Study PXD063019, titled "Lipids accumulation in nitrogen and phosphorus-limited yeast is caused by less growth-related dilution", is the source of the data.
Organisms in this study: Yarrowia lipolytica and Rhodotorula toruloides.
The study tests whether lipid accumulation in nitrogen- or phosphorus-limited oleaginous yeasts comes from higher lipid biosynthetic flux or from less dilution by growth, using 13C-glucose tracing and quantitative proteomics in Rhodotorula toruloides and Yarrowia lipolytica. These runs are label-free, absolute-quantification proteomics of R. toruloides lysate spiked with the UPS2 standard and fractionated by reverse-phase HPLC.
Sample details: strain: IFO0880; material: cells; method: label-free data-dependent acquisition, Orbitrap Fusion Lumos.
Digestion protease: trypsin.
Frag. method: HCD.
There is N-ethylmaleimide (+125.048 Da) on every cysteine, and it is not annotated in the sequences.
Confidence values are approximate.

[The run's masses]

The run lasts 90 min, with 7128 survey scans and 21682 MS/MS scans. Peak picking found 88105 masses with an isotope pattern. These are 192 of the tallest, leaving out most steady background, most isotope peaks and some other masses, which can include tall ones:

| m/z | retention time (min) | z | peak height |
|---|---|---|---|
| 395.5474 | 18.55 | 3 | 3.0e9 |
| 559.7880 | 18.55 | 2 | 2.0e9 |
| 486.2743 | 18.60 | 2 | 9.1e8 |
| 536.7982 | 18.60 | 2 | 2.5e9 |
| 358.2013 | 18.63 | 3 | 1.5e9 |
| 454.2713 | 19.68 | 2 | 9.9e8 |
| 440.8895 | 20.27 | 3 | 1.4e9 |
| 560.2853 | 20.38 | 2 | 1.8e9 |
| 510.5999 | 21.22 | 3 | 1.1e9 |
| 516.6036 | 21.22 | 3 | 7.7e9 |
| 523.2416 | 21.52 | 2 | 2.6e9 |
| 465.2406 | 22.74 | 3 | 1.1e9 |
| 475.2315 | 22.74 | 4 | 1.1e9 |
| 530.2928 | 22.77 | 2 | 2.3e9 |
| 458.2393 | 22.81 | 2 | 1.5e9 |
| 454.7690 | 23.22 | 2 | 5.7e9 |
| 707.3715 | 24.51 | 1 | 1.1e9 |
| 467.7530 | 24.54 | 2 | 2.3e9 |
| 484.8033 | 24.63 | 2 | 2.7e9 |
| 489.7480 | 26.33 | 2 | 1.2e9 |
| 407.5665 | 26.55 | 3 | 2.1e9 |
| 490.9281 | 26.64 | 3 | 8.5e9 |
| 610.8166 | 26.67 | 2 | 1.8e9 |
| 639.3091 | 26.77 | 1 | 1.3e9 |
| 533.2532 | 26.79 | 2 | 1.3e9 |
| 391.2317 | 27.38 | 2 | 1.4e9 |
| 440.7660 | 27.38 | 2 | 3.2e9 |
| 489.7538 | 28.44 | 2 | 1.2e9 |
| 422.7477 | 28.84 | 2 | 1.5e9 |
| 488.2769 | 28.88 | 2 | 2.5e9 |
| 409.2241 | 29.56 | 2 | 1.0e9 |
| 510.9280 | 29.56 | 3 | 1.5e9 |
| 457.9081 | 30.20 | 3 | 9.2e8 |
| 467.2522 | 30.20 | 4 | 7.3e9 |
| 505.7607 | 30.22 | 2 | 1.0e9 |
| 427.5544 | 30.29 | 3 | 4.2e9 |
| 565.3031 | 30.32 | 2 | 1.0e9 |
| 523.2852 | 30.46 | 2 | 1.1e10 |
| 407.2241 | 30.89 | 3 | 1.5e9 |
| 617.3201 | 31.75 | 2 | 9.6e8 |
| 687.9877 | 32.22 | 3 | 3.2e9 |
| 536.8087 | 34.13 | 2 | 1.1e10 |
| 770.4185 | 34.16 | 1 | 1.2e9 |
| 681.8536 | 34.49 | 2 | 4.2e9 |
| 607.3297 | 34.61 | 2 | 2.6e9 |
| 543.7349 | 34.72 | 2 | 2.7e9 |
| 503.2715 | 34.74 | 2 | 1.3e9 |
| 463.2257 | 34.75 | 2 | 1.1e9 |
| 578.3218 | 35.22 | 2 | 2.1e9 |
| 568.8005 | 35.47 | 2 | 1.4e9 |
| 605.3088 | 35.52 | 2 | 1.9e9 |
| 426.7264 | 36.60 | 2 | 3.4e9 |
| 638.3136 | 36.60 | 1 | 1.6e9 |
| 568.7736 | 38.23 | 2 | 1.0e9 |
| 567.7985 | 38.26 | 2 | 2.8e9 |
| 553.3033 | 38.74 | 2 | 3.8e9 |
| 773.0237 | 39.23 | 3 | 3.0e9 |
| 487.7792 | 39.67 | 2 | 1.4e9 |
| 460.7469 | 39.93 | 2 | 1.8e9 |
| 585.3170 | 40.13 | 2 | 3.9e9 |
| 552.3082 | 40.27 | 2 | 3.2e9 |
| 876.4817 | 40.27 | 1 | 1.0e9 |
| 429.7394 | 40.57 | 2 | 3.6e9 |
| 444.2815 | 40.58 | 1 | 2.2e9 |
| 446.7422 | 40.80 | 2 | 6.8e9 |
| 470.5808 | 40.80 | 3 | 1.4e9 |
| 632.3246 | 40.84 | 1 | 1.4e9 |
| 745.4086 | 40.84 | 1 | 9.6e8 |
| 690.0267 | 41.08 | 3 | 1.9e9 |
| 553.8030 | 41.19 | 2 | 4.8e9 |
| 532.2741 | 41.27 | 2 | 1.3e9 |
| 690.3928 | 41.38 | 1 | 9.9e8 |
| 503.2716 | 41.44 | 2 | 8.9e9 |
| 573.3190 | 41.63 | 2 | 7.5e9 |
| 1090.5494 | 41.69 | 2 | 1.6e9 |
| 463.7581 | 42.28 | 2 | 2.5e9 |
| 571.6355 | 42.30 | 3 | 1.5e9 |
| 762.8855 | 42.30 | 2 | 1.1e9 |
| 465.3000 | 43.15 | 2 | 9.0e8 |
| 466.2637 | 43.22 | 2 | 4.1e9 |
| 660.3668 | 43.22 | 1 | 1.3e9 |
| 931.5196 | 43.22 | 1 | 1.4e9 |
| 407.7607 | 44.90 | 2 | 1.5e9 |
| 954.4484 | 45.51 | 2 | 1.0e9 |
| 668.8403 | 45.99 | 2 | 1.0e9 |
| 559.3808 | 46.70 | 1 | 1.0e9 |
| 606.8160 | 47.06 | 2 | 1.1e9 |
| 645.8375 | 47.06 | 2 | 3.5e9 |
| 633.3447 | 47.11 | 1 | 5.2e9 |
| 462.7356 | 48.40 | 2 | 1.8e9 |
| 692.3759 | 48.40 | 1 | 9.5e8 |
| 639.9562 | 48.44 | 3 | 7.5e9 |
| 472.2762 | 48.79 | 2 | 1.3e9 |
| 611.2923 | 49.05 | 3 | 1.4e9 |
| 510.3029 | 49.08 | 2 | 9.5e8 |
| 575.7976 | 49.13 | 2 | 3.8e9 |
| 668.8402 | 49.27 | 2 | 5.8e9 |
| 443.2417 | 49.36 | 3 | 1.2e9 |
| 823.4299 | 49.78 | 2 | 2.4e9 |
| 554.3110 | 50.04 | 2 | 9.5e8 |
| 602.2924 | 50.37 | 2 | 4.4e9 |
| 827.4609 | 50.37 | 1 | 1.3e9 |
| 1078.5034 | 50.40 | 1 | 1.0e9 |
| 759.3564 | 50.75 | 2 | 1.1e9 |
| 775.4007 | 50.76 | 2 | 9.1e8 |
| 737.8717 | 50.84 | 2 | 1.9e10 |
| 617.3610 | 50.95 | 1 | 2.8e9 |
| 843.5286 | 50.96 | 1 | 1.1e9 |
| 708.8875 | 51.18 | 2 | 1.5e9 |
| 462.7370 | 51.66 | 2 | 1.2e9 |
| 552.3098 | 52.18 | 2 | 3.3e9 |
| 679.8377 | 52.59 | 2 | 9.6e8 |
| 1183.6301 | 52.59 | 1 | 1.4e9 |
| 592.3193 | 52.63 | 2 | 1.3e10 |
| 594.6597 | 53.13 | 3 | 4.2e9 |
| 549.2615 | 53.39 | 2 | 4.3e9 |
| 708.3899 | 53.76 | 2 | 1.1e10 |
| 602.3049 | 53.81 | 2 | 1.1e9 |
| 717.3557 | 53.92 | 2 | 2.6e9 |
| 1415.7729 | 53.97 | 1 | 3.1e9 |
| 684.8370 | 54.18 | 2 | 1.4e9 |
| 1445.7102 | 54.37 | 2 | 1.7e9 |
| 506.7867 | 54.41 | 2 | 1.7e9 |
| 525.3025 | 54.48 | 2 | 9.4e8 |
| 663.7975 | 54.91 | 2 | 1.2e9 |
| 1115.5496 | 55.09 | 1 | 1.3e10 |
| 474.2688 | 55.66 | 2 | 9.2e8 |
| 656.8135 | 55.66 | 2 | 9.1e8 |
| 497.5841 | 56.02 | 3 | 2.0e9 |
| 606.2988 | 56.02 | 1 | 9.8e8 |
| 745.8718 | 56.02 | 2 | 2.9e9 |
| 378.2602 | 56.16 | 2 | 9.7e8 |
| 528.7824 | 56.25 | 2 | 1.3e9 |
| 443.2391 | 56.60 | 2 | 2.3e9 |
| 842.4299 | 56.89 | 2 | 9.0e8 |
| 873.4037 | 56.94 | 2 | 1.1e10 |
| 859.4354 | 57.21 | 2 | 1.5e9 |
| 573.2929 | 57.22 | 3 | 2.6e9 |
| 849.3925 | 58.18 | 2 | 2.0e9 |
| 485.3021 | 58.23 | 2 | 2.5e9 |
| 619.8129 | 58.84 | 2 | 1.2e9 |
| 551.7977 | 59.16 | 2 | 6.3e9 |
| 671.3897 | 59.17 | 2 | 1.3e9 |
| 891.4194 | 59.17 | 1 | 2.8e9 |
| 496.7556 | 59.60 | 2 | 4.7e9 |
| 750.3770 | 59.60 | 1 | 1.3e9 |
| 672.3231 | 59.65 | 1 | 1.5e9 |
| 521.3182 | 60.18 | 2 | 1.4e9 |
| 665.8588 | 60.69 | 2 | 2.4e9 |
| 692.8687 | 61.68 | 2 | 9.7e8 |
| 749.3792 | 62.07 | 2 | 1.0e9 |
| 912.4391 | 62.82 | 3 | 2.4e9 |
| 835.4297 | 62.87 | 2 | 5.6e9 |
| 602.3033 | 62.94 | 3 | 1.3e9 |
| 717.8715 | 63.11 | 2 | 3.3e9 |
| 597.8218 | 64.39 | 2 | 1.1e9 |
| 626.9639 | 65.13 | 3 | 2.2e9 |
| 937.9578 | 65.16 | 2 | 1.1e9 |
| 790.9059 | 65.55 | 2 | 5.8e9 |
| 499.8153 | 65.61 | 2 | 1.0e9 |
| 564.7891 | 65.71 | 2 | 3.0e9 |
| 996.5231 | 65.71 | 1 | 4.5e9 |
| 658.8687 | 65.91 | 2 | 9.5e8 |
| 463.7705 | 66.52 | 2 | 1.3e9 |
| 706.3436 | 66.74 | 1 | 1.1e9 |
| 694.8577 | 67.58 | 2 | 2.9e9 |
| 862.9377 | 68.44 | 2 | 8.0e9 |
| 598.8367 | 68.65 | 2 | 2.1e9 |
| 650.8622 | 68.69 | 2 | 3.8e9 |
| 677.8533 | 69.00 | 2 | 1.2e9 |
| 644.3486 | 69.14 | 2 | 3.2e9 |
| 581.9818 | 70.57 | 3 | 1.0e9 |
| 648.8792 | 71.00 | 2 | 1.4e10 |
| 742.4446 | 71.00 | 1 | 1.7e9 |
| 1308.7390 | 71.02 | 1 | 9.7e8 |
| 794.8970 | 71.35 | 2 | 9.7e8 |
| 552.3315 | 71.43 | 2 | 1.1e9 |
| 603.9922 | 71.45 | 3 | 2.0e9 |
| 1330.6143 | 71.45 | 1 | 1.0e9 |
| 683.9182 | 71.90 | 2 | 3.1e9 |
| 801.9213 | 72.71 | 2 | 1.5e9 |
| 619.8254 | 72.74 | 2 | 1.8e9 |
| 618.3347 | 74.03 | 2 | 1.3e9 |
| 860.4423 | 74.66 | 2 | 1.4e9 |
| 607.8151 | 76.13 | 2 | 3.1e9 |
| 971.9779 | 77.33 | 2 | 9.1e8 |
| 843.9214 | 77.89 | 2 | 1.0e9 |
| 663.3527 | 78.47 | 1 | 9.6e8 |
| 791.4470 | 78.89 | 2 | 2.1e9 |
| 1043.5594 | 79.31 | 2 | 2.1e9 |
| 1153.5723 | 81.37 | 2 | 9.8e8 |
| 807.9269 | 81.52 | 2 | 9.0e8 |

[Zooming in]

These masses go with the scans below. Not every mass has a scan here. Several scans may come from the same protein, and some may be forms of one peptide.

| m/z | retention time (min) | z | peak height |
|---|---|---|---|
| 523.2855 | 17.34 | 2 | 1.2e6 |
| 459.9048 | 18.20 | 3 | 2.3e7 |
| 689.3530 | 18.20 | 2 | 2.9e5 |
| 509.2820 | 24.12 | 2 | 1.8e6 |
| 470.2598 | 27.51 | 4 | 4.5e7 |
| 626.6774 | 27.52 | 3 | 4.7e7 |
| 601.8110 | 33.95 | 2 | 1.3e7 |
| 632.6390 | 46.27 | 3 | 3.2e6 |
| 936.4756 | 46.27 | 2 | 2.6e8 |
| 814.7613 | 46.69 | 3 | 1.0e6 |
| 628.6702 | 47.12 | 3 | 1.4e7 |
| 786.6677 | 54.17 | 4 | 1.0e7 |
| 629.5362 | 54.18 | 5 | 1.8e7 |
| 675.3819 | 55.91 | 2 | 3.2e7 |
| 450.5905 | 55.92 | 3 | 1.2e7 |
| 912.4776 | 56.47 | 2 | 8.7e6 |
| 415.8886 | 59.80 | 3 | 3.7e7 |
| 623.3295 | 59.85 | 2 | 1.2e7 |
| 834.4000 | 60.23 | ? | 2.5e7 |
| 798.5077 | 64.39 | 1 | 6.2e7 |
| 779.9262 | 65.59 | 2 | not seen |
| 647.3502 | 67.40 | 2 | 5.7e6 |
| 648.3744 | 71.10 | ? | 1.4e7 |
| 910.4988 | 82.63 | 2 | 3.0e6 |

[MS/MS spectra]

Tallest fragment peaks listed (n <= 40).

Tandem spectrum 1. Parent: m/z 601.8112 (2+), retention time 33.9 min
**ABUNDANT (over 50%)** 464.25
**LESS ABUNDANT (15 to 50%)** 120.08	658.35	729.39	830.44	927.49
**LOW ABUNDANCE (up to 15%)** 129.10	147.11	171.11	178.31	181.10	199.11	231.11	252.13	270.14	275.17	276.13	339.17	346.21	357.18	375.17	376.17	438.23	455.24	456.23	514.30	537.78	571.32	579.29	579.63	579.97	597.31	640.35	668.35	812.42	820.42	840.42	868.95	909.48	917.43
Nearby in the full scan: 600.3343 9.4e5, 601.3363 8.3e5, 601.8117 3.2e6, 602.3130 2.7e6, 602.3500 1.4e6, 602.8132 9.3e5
Marked peaks: 464.25 y11 2+ | 927.49 y11 | 120.08 imm(F) | 729.39 y9 | 830.44 y10 | 658.35 y8 | 571.32 y7 | 537.78 y12 2+ | 199.11 internal-PT | 455.24 y11-H2O 2+ | 171.11 internal-PT-CO | 276.13 b3 | 514.30 y6 | 181.10 internal-PT-H2O | 909.48 y11-H2O | 252.13 internal-PTA-H2O | 275.17 y3 | 147.11 y1 | 812.42 y10-H2O | 270.14 internal-PTA | 129.10 y1-H2O | 346.21 y4 | 357.18 internal-PTAS
Proposed sequence: AGFPTASGPAAGAK
Estimated probability: 0.99

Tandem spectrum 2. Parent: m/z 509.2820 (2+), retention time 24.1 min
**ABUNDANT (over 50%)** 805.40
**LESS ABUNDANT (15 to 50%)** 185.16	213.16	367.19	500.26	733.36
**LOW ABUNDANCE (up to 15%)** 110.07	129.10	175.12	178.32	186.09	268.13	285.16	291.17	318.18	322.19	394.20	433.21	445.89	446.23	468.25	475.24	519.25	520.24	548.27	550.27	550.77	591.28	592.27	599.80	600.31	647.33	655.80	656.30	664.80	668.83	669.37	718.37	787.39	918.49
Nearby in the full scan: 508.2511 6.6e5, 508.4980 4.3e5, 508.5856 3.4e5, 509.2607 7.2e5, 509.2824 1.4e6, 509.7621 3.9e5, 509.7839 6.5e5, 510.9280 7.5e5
Marked peaks: 805.40 y8 | 185.16 a2 | 213.16 b2 | 647.33 y6 | 718.37 y7 | 129.10 y1-H2O | 548.27 y5 | 918.49 y9 | 186.09 internal-QG | 787.39 y8-H2O | 291.17 y3 | 394.20 y8-H2O 2+
Proposed sequence: VLSAVEQGSK
Estimated probability: 0.99

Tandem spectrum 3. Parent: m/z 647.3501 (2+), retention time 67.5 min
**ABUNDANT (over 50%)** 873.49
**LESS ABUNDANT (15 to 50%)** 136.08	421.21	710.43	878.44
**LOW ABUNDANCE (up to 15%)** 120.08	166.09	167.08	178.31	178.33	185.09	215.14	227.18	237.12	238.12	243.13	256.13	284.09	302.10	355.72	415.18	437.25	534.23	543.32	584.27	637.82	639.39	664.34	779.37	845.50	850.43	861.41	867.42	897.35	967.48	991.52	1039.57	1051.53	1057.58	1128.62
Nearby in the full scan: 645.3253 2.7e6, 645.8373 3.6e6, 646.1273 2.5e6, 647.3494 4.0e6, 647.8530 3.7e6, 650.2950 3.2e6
Marked peaks: 873.49 b8 | 421.21 y4 | 710.43 b7 | 136.08 imm(Y) | 991.52 y9-H2O | 1057.58 b10 | 238.12 internal-PSA-H2O | 639.39 b6 | 1128.62 b11 | 845.50 a8 | 120.08 imm(F) | 166.09 y1 | 237.12 y2 | 355.72 b7 2+ | 185.09 internal-PS | 584.27 y5 | 1039.57 b10-H2O | 256.13 internal-PSA | 227.18 internal-LI | 167.08 internal-PS-H2O | 437.25 b8 2+
Proposed sequence: RGAQLIAYPSAF
Estimated probability: 0.85

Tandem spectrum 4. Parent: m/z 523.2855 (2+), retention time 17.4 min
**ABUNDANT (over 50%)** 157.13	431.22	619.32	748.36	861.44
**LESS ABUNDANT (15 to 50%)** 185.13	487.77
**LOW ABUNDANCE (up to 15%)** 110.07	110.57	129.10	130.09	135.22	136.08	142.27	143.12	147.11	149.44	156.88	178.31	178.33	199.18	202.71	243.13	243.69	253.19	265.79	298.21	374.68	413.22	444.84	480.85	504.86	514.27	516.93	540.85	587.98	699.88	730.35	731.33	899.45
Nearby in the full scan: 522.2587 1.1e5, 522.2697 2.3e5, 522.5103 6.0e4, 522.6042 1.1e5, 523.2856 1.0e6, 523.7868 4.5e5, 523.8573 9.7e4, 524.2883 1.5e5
Marked peaks: 748.36 y6 | 431.22 y7 2+ | 861.44 y7 | 619.32 y5 | 157.13 a2 | 185.13 b2 | 487.77 y8 2+ | 514.27 precursor-H2O 2+ | 899.45 b8 | 731.33 y6-NH3 | 730.35 y6-H2O | 298.21 b3 | 374.68 y6 2+ | 147.11 y1 | 243.13 internal-IE | 129.10 y1-H2O | 130.09 y1-NH3
Proposed sequence: ALIESNRDK
Estimated probability: 0.90

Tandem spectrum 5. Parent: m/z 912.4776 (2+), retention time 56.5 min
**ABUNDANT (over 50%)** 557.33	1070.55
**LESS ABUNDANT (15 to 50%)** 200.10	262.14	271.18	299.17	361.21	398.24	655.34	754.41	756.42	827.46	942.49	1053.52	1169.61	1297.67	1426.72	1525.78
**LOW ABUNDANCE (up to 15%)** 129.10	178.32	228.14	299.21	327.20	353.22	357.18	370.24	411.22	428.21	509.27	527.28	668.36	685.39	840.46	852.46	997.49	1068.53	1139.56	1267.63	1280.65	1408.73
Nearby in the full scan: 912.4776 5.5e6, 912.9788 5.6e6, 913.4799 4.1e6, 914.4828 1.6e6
Marked peaks: 557.33 y5 | 1070.55 y10 | 1426.72 y13 | 299.17 b4 | 1169.61 y11 | 271.18 a4 | 1525.78 y14 | 942.49 y9 | 361.21 y3 | 1297.67 y12 | 262.14 y2 | 827.46 y8 | 756.42 y7 | 1053.52 y10-NH3 | 398.24 b5 | 754.41 b8 | 655.34 b7 | 200.10 b3 | 370.24 a5 | 1280.65 y12-NH3 | 668.36 y6-NH3 | 685.39 y6 | 527.28 b6 | 129.10 y1-H2O | 411.22 internal-PVVD | 357.18 internal-VQ(deam)Q | 1139.56 b12 | 327.20 internal-AGVV | 1267.63 b13 | 1068.53 b11 | 997.49 b10 | 509.27 b6-H2O | 228.14 internal-QV
Proposed sequence: AAGVVQ(deam)QVQDAAQPVVDK
Estimated probability: 0.99

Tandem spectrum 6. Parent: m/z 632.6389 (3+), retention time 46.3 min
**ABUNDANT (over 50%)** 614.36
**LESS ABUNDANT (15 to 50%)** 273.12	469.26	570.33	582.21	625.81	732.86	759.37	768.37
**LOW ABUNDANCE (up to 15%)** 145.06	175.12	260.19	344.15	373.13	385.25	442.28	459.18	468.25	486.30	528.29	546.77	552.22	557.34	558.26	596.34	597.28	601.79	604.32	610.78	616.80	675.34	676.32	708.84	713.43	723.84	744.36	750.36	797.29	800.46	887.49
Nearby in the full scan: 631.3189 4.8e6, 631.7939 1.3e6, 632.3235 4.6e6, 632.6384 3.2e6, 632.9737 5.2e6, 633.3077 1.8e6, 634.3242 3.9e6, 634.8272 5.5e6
Marked peaks: 614.36 y6 | 273.12 b3 | 582.21 b6 | 768.37 y16-NH3 2+ | 713.43 y7 | 145.06 b2 | 385.25 y3 | 557.34 y5 | 800.46 y8 | 344.15 b4 | 887.49 y9 | 528.29 y11 2+ | 486.30 y4 | 175.12 y1 | 596.34 y6-H2O
Proposed sequence: SGQADVSATPASSVGATPLR plus an aluminium ion in place of three protons (+23.958 Da), site not determined
Estimated probability: 0.90

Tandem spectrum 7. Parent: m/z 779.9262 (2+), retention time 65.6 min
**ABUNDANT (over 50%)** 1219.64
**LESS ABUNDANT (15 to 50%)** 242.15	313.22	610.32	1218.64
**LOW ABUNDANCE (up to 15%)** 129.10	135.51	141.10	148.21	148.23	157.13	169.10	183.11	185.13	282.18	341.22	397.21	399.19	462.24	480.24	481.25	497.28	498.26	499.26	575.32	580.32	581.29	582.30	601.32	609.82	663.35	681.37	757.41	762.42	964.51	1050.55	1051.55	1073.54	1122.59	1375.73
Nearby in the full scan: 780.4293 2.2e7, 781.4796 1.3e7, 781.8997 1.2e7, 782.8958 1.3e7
Marked peaks: 313.22 a4 | 242.15 b3 | 1218.64 y11 | 129.10 y1-H2O | 185.13 b2 | 341.22 b4 | 609.82 y11 2+ | 157.13 a2 | 1050.55 y9 | 575.32 y4 | 462.24 y3
Proposed sequence: LAGVPASSSTILWEK
Estimated probability: 0.90

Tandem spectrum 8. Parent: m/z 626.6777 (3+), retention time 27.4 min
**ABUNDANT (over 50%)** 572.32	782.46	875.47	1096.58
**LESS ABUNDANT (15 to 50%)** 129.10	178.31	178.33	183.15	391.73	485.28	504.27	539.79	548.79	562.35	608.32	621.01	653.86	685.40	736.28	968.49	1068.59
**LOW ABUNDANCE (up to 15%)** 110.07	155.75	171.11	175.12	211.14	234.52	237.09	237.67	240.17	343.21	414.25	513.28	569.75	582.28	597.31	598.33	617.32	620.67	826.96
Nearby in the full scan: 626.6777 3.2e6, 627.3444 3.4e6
Marked peaks: 782.46 y8 | 875.47 y18 2+ | 572.32 y6 | 1096.58 b11 | 391.73 y8 2+ | 548.79 b11 2+ | 1068.59 a11 | 685.40 y7 | 504.27 b10-H2O 2+ | 485.28 y5 | 539.79 b11-H2O 2+ | 621.01 precursor-NH3 3+ | 653.86 b13 2+ | 513.28 b10 2+ | 597.31 b12 2+ | 414.25 y4 | 343.21 y3 | 175.12 y1
Proposed sequence: KPSRPSTPSSAPLSAAPAR
Estimated probability: 0.99

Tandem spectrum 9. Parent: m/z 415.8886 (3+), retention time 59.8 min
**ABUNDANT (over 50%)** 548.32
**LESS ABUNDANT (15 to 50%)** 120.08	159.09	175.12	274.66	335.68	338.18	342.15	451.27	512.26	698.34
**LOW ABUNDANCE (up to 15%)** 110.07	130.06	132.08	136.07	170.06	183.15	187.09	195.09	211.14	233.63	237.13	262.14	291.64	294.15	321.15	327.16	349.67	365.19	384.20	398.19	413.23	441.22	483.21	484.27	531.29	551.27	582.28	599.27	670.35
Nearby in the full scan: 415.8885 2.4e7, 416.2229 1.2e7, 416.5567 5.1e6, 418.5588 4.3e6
Marked peaks: 548.32 y4 | 451.27 y3 | 274.66 y4 2+ | 159.09 imm(W) | 338.18 y2 | 512.26 b5 | 342.15 b3 | 120.08 imm(F) | 698.34 b6 | 175.12 y1 | 187.09 b2-H2O | 441.22 b4 | 110.07 imm(H) | 484.27 a5 | 321.15 y2-NH3 | 183.15 internal-PL-CO | 349.67 b6 2+ | 670.35 a6 | 294.15 internal-GHV | 531.29 y4-NH3 | 365.19 internal-GHVA | 195.09 internal-GH | 211.14 internal-PL | 413.23 a4 | 136.07 imm(Y) | 237.13 internal-HV
Proposed sequence: FGHVAWPLYR
Estimated probability: 0.99

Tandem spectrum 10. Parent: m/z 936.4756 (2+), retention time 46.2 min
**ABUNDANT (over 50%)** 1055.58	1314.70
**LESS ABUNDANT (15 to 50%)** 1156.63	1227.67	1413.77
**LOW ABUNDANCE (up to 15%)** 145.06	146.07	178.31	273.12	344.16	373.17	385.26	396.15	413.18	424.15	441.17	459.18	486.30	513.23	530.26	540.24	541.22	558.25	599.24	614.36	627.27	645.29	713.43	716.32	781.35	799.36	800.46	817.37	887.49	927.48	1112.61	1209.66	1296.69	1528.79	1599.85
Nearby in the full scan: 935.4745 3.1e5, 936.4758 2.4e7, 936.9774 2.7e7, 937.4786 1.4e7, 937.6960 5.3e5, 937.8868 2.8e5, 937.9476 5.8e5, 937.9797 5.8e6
Compared with scan 6, the neutral mass is about 23.96 Da lighter. Shared peaks include that scan's b3, b4, y3, y4, y6, y7, y8 and y9. Moved by the same mass: that scan's b6 to 558.25.
Marked peaks: 1055.58 y11 | 1314.70 y14 | 1156.63 y12 | 1227.67 y13 | 1413.77 y15 | 459.18 b5 | 558.25 b6 | 1528.79 y16 | 273.12 b3 | 817.37 b9 | 441.17 b5-H2O | 1296.69 y14-H2O | 385.26 y3 | 887.49 y9 | 799.36 b9-H2O | 614.36 y6 | 927.48 precursor-H2O 2+ | 540.24 b6-H2O | 344.16 b4 | 486.30 y4 | 1599.85 y17 | 716.32 b8 | 645.29 b7 | 800.46 y8 | 627.27 b7-H2O | 373.17 internal-ADVS | 541.22 b6-NH3 | 145.06 b2 | 1209.66 y13-H2O | 713.43 y7 | 530.26 a6
Proposed sequence: SGQADVSATPASSVGATPLR
Estimated probability: 0.99

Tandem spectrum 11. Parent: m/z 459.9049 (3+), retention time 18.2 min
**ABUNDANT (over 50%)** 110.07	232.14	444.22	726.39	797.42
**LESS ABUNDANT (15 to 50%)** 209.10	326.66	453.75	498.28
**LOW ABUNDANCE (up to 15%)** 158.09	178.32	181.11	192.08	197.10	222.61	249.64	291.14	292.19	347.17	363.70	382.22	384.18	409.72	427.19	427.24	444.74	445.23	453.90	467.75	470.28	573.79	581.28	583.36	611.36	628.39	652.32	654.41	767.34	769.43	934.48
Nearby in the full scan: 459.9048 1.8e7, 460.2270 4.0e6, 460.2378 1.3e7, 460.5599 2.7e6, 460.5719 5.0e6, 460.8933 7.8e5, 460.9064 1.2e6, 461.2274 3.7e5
Marked peaks: 444.22 y4 | 726.39 b7 | 797.42 b8 | 110.07 imm(H) | 232.14 y2 | 326.66 y6 2+ | 209.10 internal-AH | 498.28 b5 | 291.14 y5 2+ | 467.75 b9 2+ | 767.34 y7 | 573.79 b11 2+ | 222.61 y4 2+ | 581.28 y5 | 181.11 internal-AH-CO | 934.48 b9 | 347.17 y3 | 652.32 y6 | 769.43 a8 | 453.90 precursor-H2O 3+ | 197.10 b2-NH3 | 470.28 a5 | 363.70 b7 2+ | 611.36 b6 | 384.18 y7 2+ | 427.24 b4 | 583.36 a6 | 158.09 y1-NH3 | 427.19 y4-NH3 | 249.64 b5 2+
Proposed sequence: GRVNAIDAHPDGR
Estimated probability: 0.99

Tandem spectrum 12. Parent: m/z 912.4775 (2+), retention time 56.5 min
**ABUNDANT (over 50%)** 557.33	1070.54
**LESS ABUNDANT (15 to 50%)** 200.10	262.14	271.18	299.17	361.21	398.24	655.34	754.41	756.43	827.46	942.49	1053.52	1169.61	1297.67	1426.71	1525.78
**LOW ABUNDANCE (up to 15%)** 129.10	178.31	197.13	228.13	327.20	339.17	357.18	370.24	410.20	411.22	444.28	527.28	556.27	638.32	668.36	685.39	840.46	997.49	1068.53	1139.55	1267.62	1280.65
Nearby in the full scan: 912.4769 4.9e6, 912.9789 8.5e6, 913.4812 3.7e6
Same precursor as scan 5 and at about the same time. Recurring here: scan 5's y7, y8, y9, y10, y11, y12, y13 and y14.
Marked peaks: 557.33 y5 | 1070.54 y10 | 1426.71 y13 | 1169.61 y11 | 299.17 b4 | 271.18 a4 | 1297.67 y12 | 942.49 y9 | 1525.78 y14 | 262.14 y2 | 361.21 y3 | 1053.52 y10-NH3 | 756.43 y7 | 754.41 b8 | 200.10 b3 | 398.24 b5 | 827.46 y8 | 655.34 b7 | 668.36 y6-NH3 | 1280.65 y12-NH3 | 527.28 b6 | 1267.62 b13 | 129.10 y1-H2O | 685.39 y6 | 357.18 internal-VQ(deam)Q | 370.24 a5 | 1068.53 b11 | 327.20 internal-AGVV | 197.13 internal-PV | 997.49 b10 | 411.22 internal-PVVD | 228.13 internal-QV | 638.32 b7-NH3
Proposed sequence: AAGVVQ(deam)QVQDAAQPVVDK
Estimated probability: 0.99

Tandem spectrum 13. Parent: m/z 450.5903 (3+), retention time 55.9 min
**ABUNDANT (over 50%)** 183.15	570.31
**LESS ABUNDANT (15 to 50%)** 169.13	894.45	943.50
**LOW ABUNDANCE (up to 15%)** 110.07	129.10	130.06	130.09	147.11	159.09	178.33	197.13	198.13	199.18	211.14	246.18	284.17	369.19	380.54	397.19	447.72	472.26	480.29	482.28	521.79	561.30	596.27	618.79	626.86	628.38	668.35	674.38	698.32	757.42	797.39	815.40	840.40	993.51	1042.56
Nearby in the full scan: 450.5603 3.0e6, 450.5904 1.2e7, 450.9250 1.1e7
Marked peaks: 570.31 y9 2+ | 183.15 a2 | 943.50 y7 | 169.13 internal-PV-CO | 211.14 b2 | 197.13 internal-PV | 246.18 y2 | 1042.56 y8 | 147.11 y1 | 380.54 y9 3+ | 521.79 y8 2+ | 472.26 y7 2+ | 561.30 y9-H2O 2+ | 757.42 y6 | 130.09 y1-NH3 | 626.86 y10 2+ | 129.10 y1-H2O | 628.38 y5 | 159.09 imm(W) | 668.35 internal-PVWER
Proposed sequence: PIPVWERPEVK
Estimated probability: 0.99

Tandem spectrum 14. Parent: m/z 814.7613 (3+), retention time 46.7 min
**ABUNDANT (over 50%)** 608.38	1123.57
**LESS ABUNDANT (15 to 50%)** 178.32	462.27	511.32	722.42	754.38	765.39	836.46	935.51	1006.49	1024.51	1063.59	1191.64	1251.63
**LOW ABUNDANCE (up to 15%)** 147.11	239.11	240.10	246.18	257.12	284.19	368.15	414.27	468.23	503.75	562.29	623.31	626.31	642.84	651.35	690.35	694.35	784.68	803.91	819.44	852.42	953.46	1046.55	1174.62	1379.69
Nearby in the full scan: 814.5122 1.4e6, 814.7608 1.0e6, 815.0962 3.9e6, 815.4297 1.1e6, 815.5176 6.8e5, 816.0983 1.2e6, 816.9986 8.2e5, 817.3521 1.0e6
Marked peaks: 608.38 y6 | 1123.57 b12 | 836.46 y8 | 1024.51 b11 | 1006.49 b11-H2O | 511.32 y5 | 1251.63 b13 | 765.39 b8 | 1063.59 y10 | 722.42 y7 | 754.38 b15 2+ | 462.27 internal-PPPAV | 1191.64 y11 | 694.35 b7 | 257.12 internal-QQ | 414.27 y4 | 503.75 b11-H2O 2+ | 852.42 b9 | 1379.69 b14 | 953.46 b10 | 1174.62 y11-NH3 | 623.31 b6 | 562.29 b12 2+ | 147.11 y1 | 819.44 y8-NH3 | 690.35 b14 2+ | 468.23 b10-H2O 2+ | 626.31 b13 2+ | 246.18 y2 | 803.91 b16 2+
Proposed sequence: ASEVVHAASTAVQQQVNNPPPAVK
Estimated probability: 0.99

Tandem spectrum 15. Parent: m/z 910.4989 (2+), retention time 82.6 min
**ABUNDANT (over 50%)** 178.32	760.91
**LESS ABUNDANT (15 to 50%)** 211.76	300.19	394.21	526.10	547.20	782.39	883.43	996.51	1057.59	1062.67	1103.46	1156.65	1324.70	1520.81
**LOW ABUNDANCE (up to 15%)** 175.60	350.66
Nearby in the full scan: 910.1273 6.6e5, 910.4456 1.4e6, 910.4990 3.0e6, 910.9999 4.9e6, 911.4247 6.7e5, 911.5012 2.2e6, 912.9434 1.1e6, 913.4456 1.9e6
Marked peaks: 760.91 y15 2+ | 883.43 y9 | 996.51 y10 | 782.39 y8 | 1520.81 y15 | 1324.70 y13 | 300.19 b3
Proposed sequence: SLVPVSQILTGGTSSFAR
Estimated probability: 0.90

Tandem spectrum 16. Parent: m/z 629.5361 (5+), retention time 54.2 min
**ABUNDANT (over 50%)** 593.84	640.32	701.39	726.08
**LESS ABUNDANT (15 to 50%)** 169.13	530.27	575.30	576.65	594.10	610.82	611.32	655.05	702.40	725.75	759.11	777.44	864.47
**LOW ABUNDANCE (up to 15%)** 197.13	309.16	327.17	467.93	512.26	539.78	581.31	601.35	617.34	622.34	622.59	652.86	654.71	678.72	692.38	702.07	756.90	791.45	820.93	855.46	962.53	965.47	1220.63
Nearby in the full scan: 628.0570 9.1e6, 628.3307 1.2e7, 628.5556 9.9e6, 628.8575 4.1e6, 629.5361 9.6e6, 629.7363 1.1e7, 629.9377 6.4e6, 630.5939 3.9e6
Marked peaks: 701.39 y14 2+ | 640.32 b7 | 864.47 y17 2+ | 576.65 y17 3+ | 169.13 internal-PV-CO | 575.30 b12 2+ | 610.82 b13 2+ | 617.34 y12 2+ | 309.16 internal-PTQ-H2O | 197.13 internal-PV | 539.78 b11 2+ | 467.93 y14 3+ | 1220.63 b13 | 692.38 y14-H2O 2+ | 756.90 y15-NH3 2+ | 581.31 internal-PPMLAA | 965.47 b10 | 327.17 internal-PTQ | 962.53 y19 2+ | 855.46 y17-H2O 2+ | 652.86 y13 2+
Proposed sequence: SRGNGPAPPMLAAPVPTQPATSGGLRPPSPHK
Estimated probability: 0.90

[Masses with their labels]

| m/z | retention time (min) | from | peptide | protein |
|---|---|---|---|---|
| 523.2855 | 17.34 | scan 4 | ALIESNRDK | Pre-mRNA-splicing factor CEF1 (A0A0K3CFY4) |
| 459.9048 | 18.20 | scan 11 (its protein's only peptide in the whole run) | GRVNAIDAHPDGR | FGENESH: predicted gene_2.592 protein (A0A0K3CA84) (rests on one peptide) |
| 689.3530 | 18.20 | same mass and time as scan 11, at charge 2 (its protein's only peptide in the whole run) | GRVNAIDAHPDGR | FGENESH: predicted gene_2.592 protein (A0A0K3CA84) (rests on one peptide) |
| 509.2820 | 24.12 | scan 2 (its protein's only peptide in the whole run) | VLSAVEQGSK | Non-structural maintenance of chromosomes element 1 homolog (A0A0K3C7C2) (rests on one peptide) |
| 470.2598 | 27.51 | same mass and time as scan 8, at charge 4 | KPSRPSTPSSAPLSAAPAR | BY PROTMAP: gi|342319280|gb|EGU11229.1| Serine/arginine repetitive matrix protein 2 [Rhodotorula glutinis ATCC 204091] (A0A0K3C5K5) |
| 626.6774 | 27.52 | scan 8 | KPSRPSTPSSAPLSAAPAR | BY PROTMAP: gi|342319280|gb|EGU11229.1| Serine/arginine repetitive matrix protein 2 [Rhodotorula glutinis ATCC 204091] (A0A0K3C5K5) |
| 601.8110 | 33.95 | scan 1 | AGFPTASGPAAGAK | Uncharacterized protein (A0A2T0A1U9) |
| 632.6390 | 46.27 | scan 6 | SGQADVSATPASSVGATPLR plus an aluminium ion in place of three protons (+23.958 Da), site not determined | Pre-mRNA-splicing factor CEF1 (A0A0K3CFY4) |
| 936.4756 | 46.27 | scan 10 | SGQADVSATPASSVGATPLR | Pre-mRNA-splicing factor CEF1 (A0A0K3CFY4) |
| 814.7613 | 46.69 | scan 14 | ASEVVHAASTAVQQQVNNPPPAVK | BY PROTMAP: gi|342319280|gb|EGU11229.1| Serine/arginine repetitive matrix protein 2 [Rhodotorula glutinis ATCC 204091] (A0A0K3C5K5) |
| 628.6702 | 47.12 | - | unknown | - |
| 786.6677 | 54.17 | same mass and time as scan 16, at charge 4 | SRGNGPAPPMLAAPVPTQPATSGGLRPPSPHK | Uncharacterized protein (A0A2T0A1U9) |
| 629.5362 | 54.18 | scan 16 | SRGNGPAPPMLAAPVPTQPATSGGLRPPSPHK | Uncharacterized protein (A0A2T0A1U9) |
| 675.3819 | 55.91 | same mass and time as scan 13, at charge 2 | PIPVWERPEVK | rRNA-processing protein (A0A061BIP1) |
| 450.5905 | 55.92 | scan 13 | PIPVWERPEVK | rRNA-processing protein (A0A061BIP1) |
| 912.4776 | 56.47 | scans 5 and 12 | AAGVVQ(deam)QVQDAAQPVVDK | BY PROTMAP: gi|342319280|gb|EGU11229.1| Serine/arginine repetitive matrix protein 2 [Rhodotorula glutinis ATCC 204091] (A0A0K3C5K5) |
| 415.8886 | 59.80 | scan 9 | FGHVAWPLYR | Uncharacterized protein (A0A0K3CD47) |
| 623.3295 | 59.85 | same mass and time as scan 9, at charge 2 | FGHVAWPLYR | Uncharacterized protein (A0A0K3CD47) |
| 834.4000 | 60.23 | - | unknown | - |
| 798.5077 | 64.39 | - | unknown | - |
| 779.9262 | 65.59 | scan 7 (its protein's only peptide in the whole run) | LAGVPASSSTILWEK | RHTO0S02e10176g1_1 (A0A061AIU8) (rests on one peptide) |
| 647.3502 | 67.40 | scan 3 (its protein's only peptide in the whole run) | RGAQLIAYPSAF | Putative NIT2-nitrilase (A0A2T0AG57) (rests on one peptide) |
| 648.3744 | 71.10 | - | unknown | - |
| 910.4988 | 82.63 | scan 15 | SLVPVSQILTGGTSSFAR | Uncharacterized protein (A0A0K3CD47) |

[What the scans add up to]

- Scans 1 and 16: 2 peptides of Uncharacterized protein (AAT19DRAFT_9327, A0A2T0A1U9). These scans cover residues 218-263 of its 500 residues.
- Scans 4, 6 and 10: 2 peptides of Pre-mRNA-splicing factor CEF1 (FGENESH: predicted gene_3.423, A0A0K3CFY4). These scans cover residues 433-452 and 710-718 of its 838 residues.
- Scans 5, 8, 12 and 14: 3 peptides of BY PROTMAP: gi|342319280|gb|EGU11229.1| Serine/arginine repetitive matrix protein 2 [Rhodotorula glutinis ATCC 204091] (FGENESH: predicted gene_1.830, A0A0K3C5K5). These scans cover residues 61-102 and 233-251 of its 350 residues.
- Scans 9 and 15: 2 peptides of Uncharacterized protein (FGENESH: predicted gene_5.224, A0A0K3CD47). These scans cover residues 431-448 and 532-541 of its 858 residues.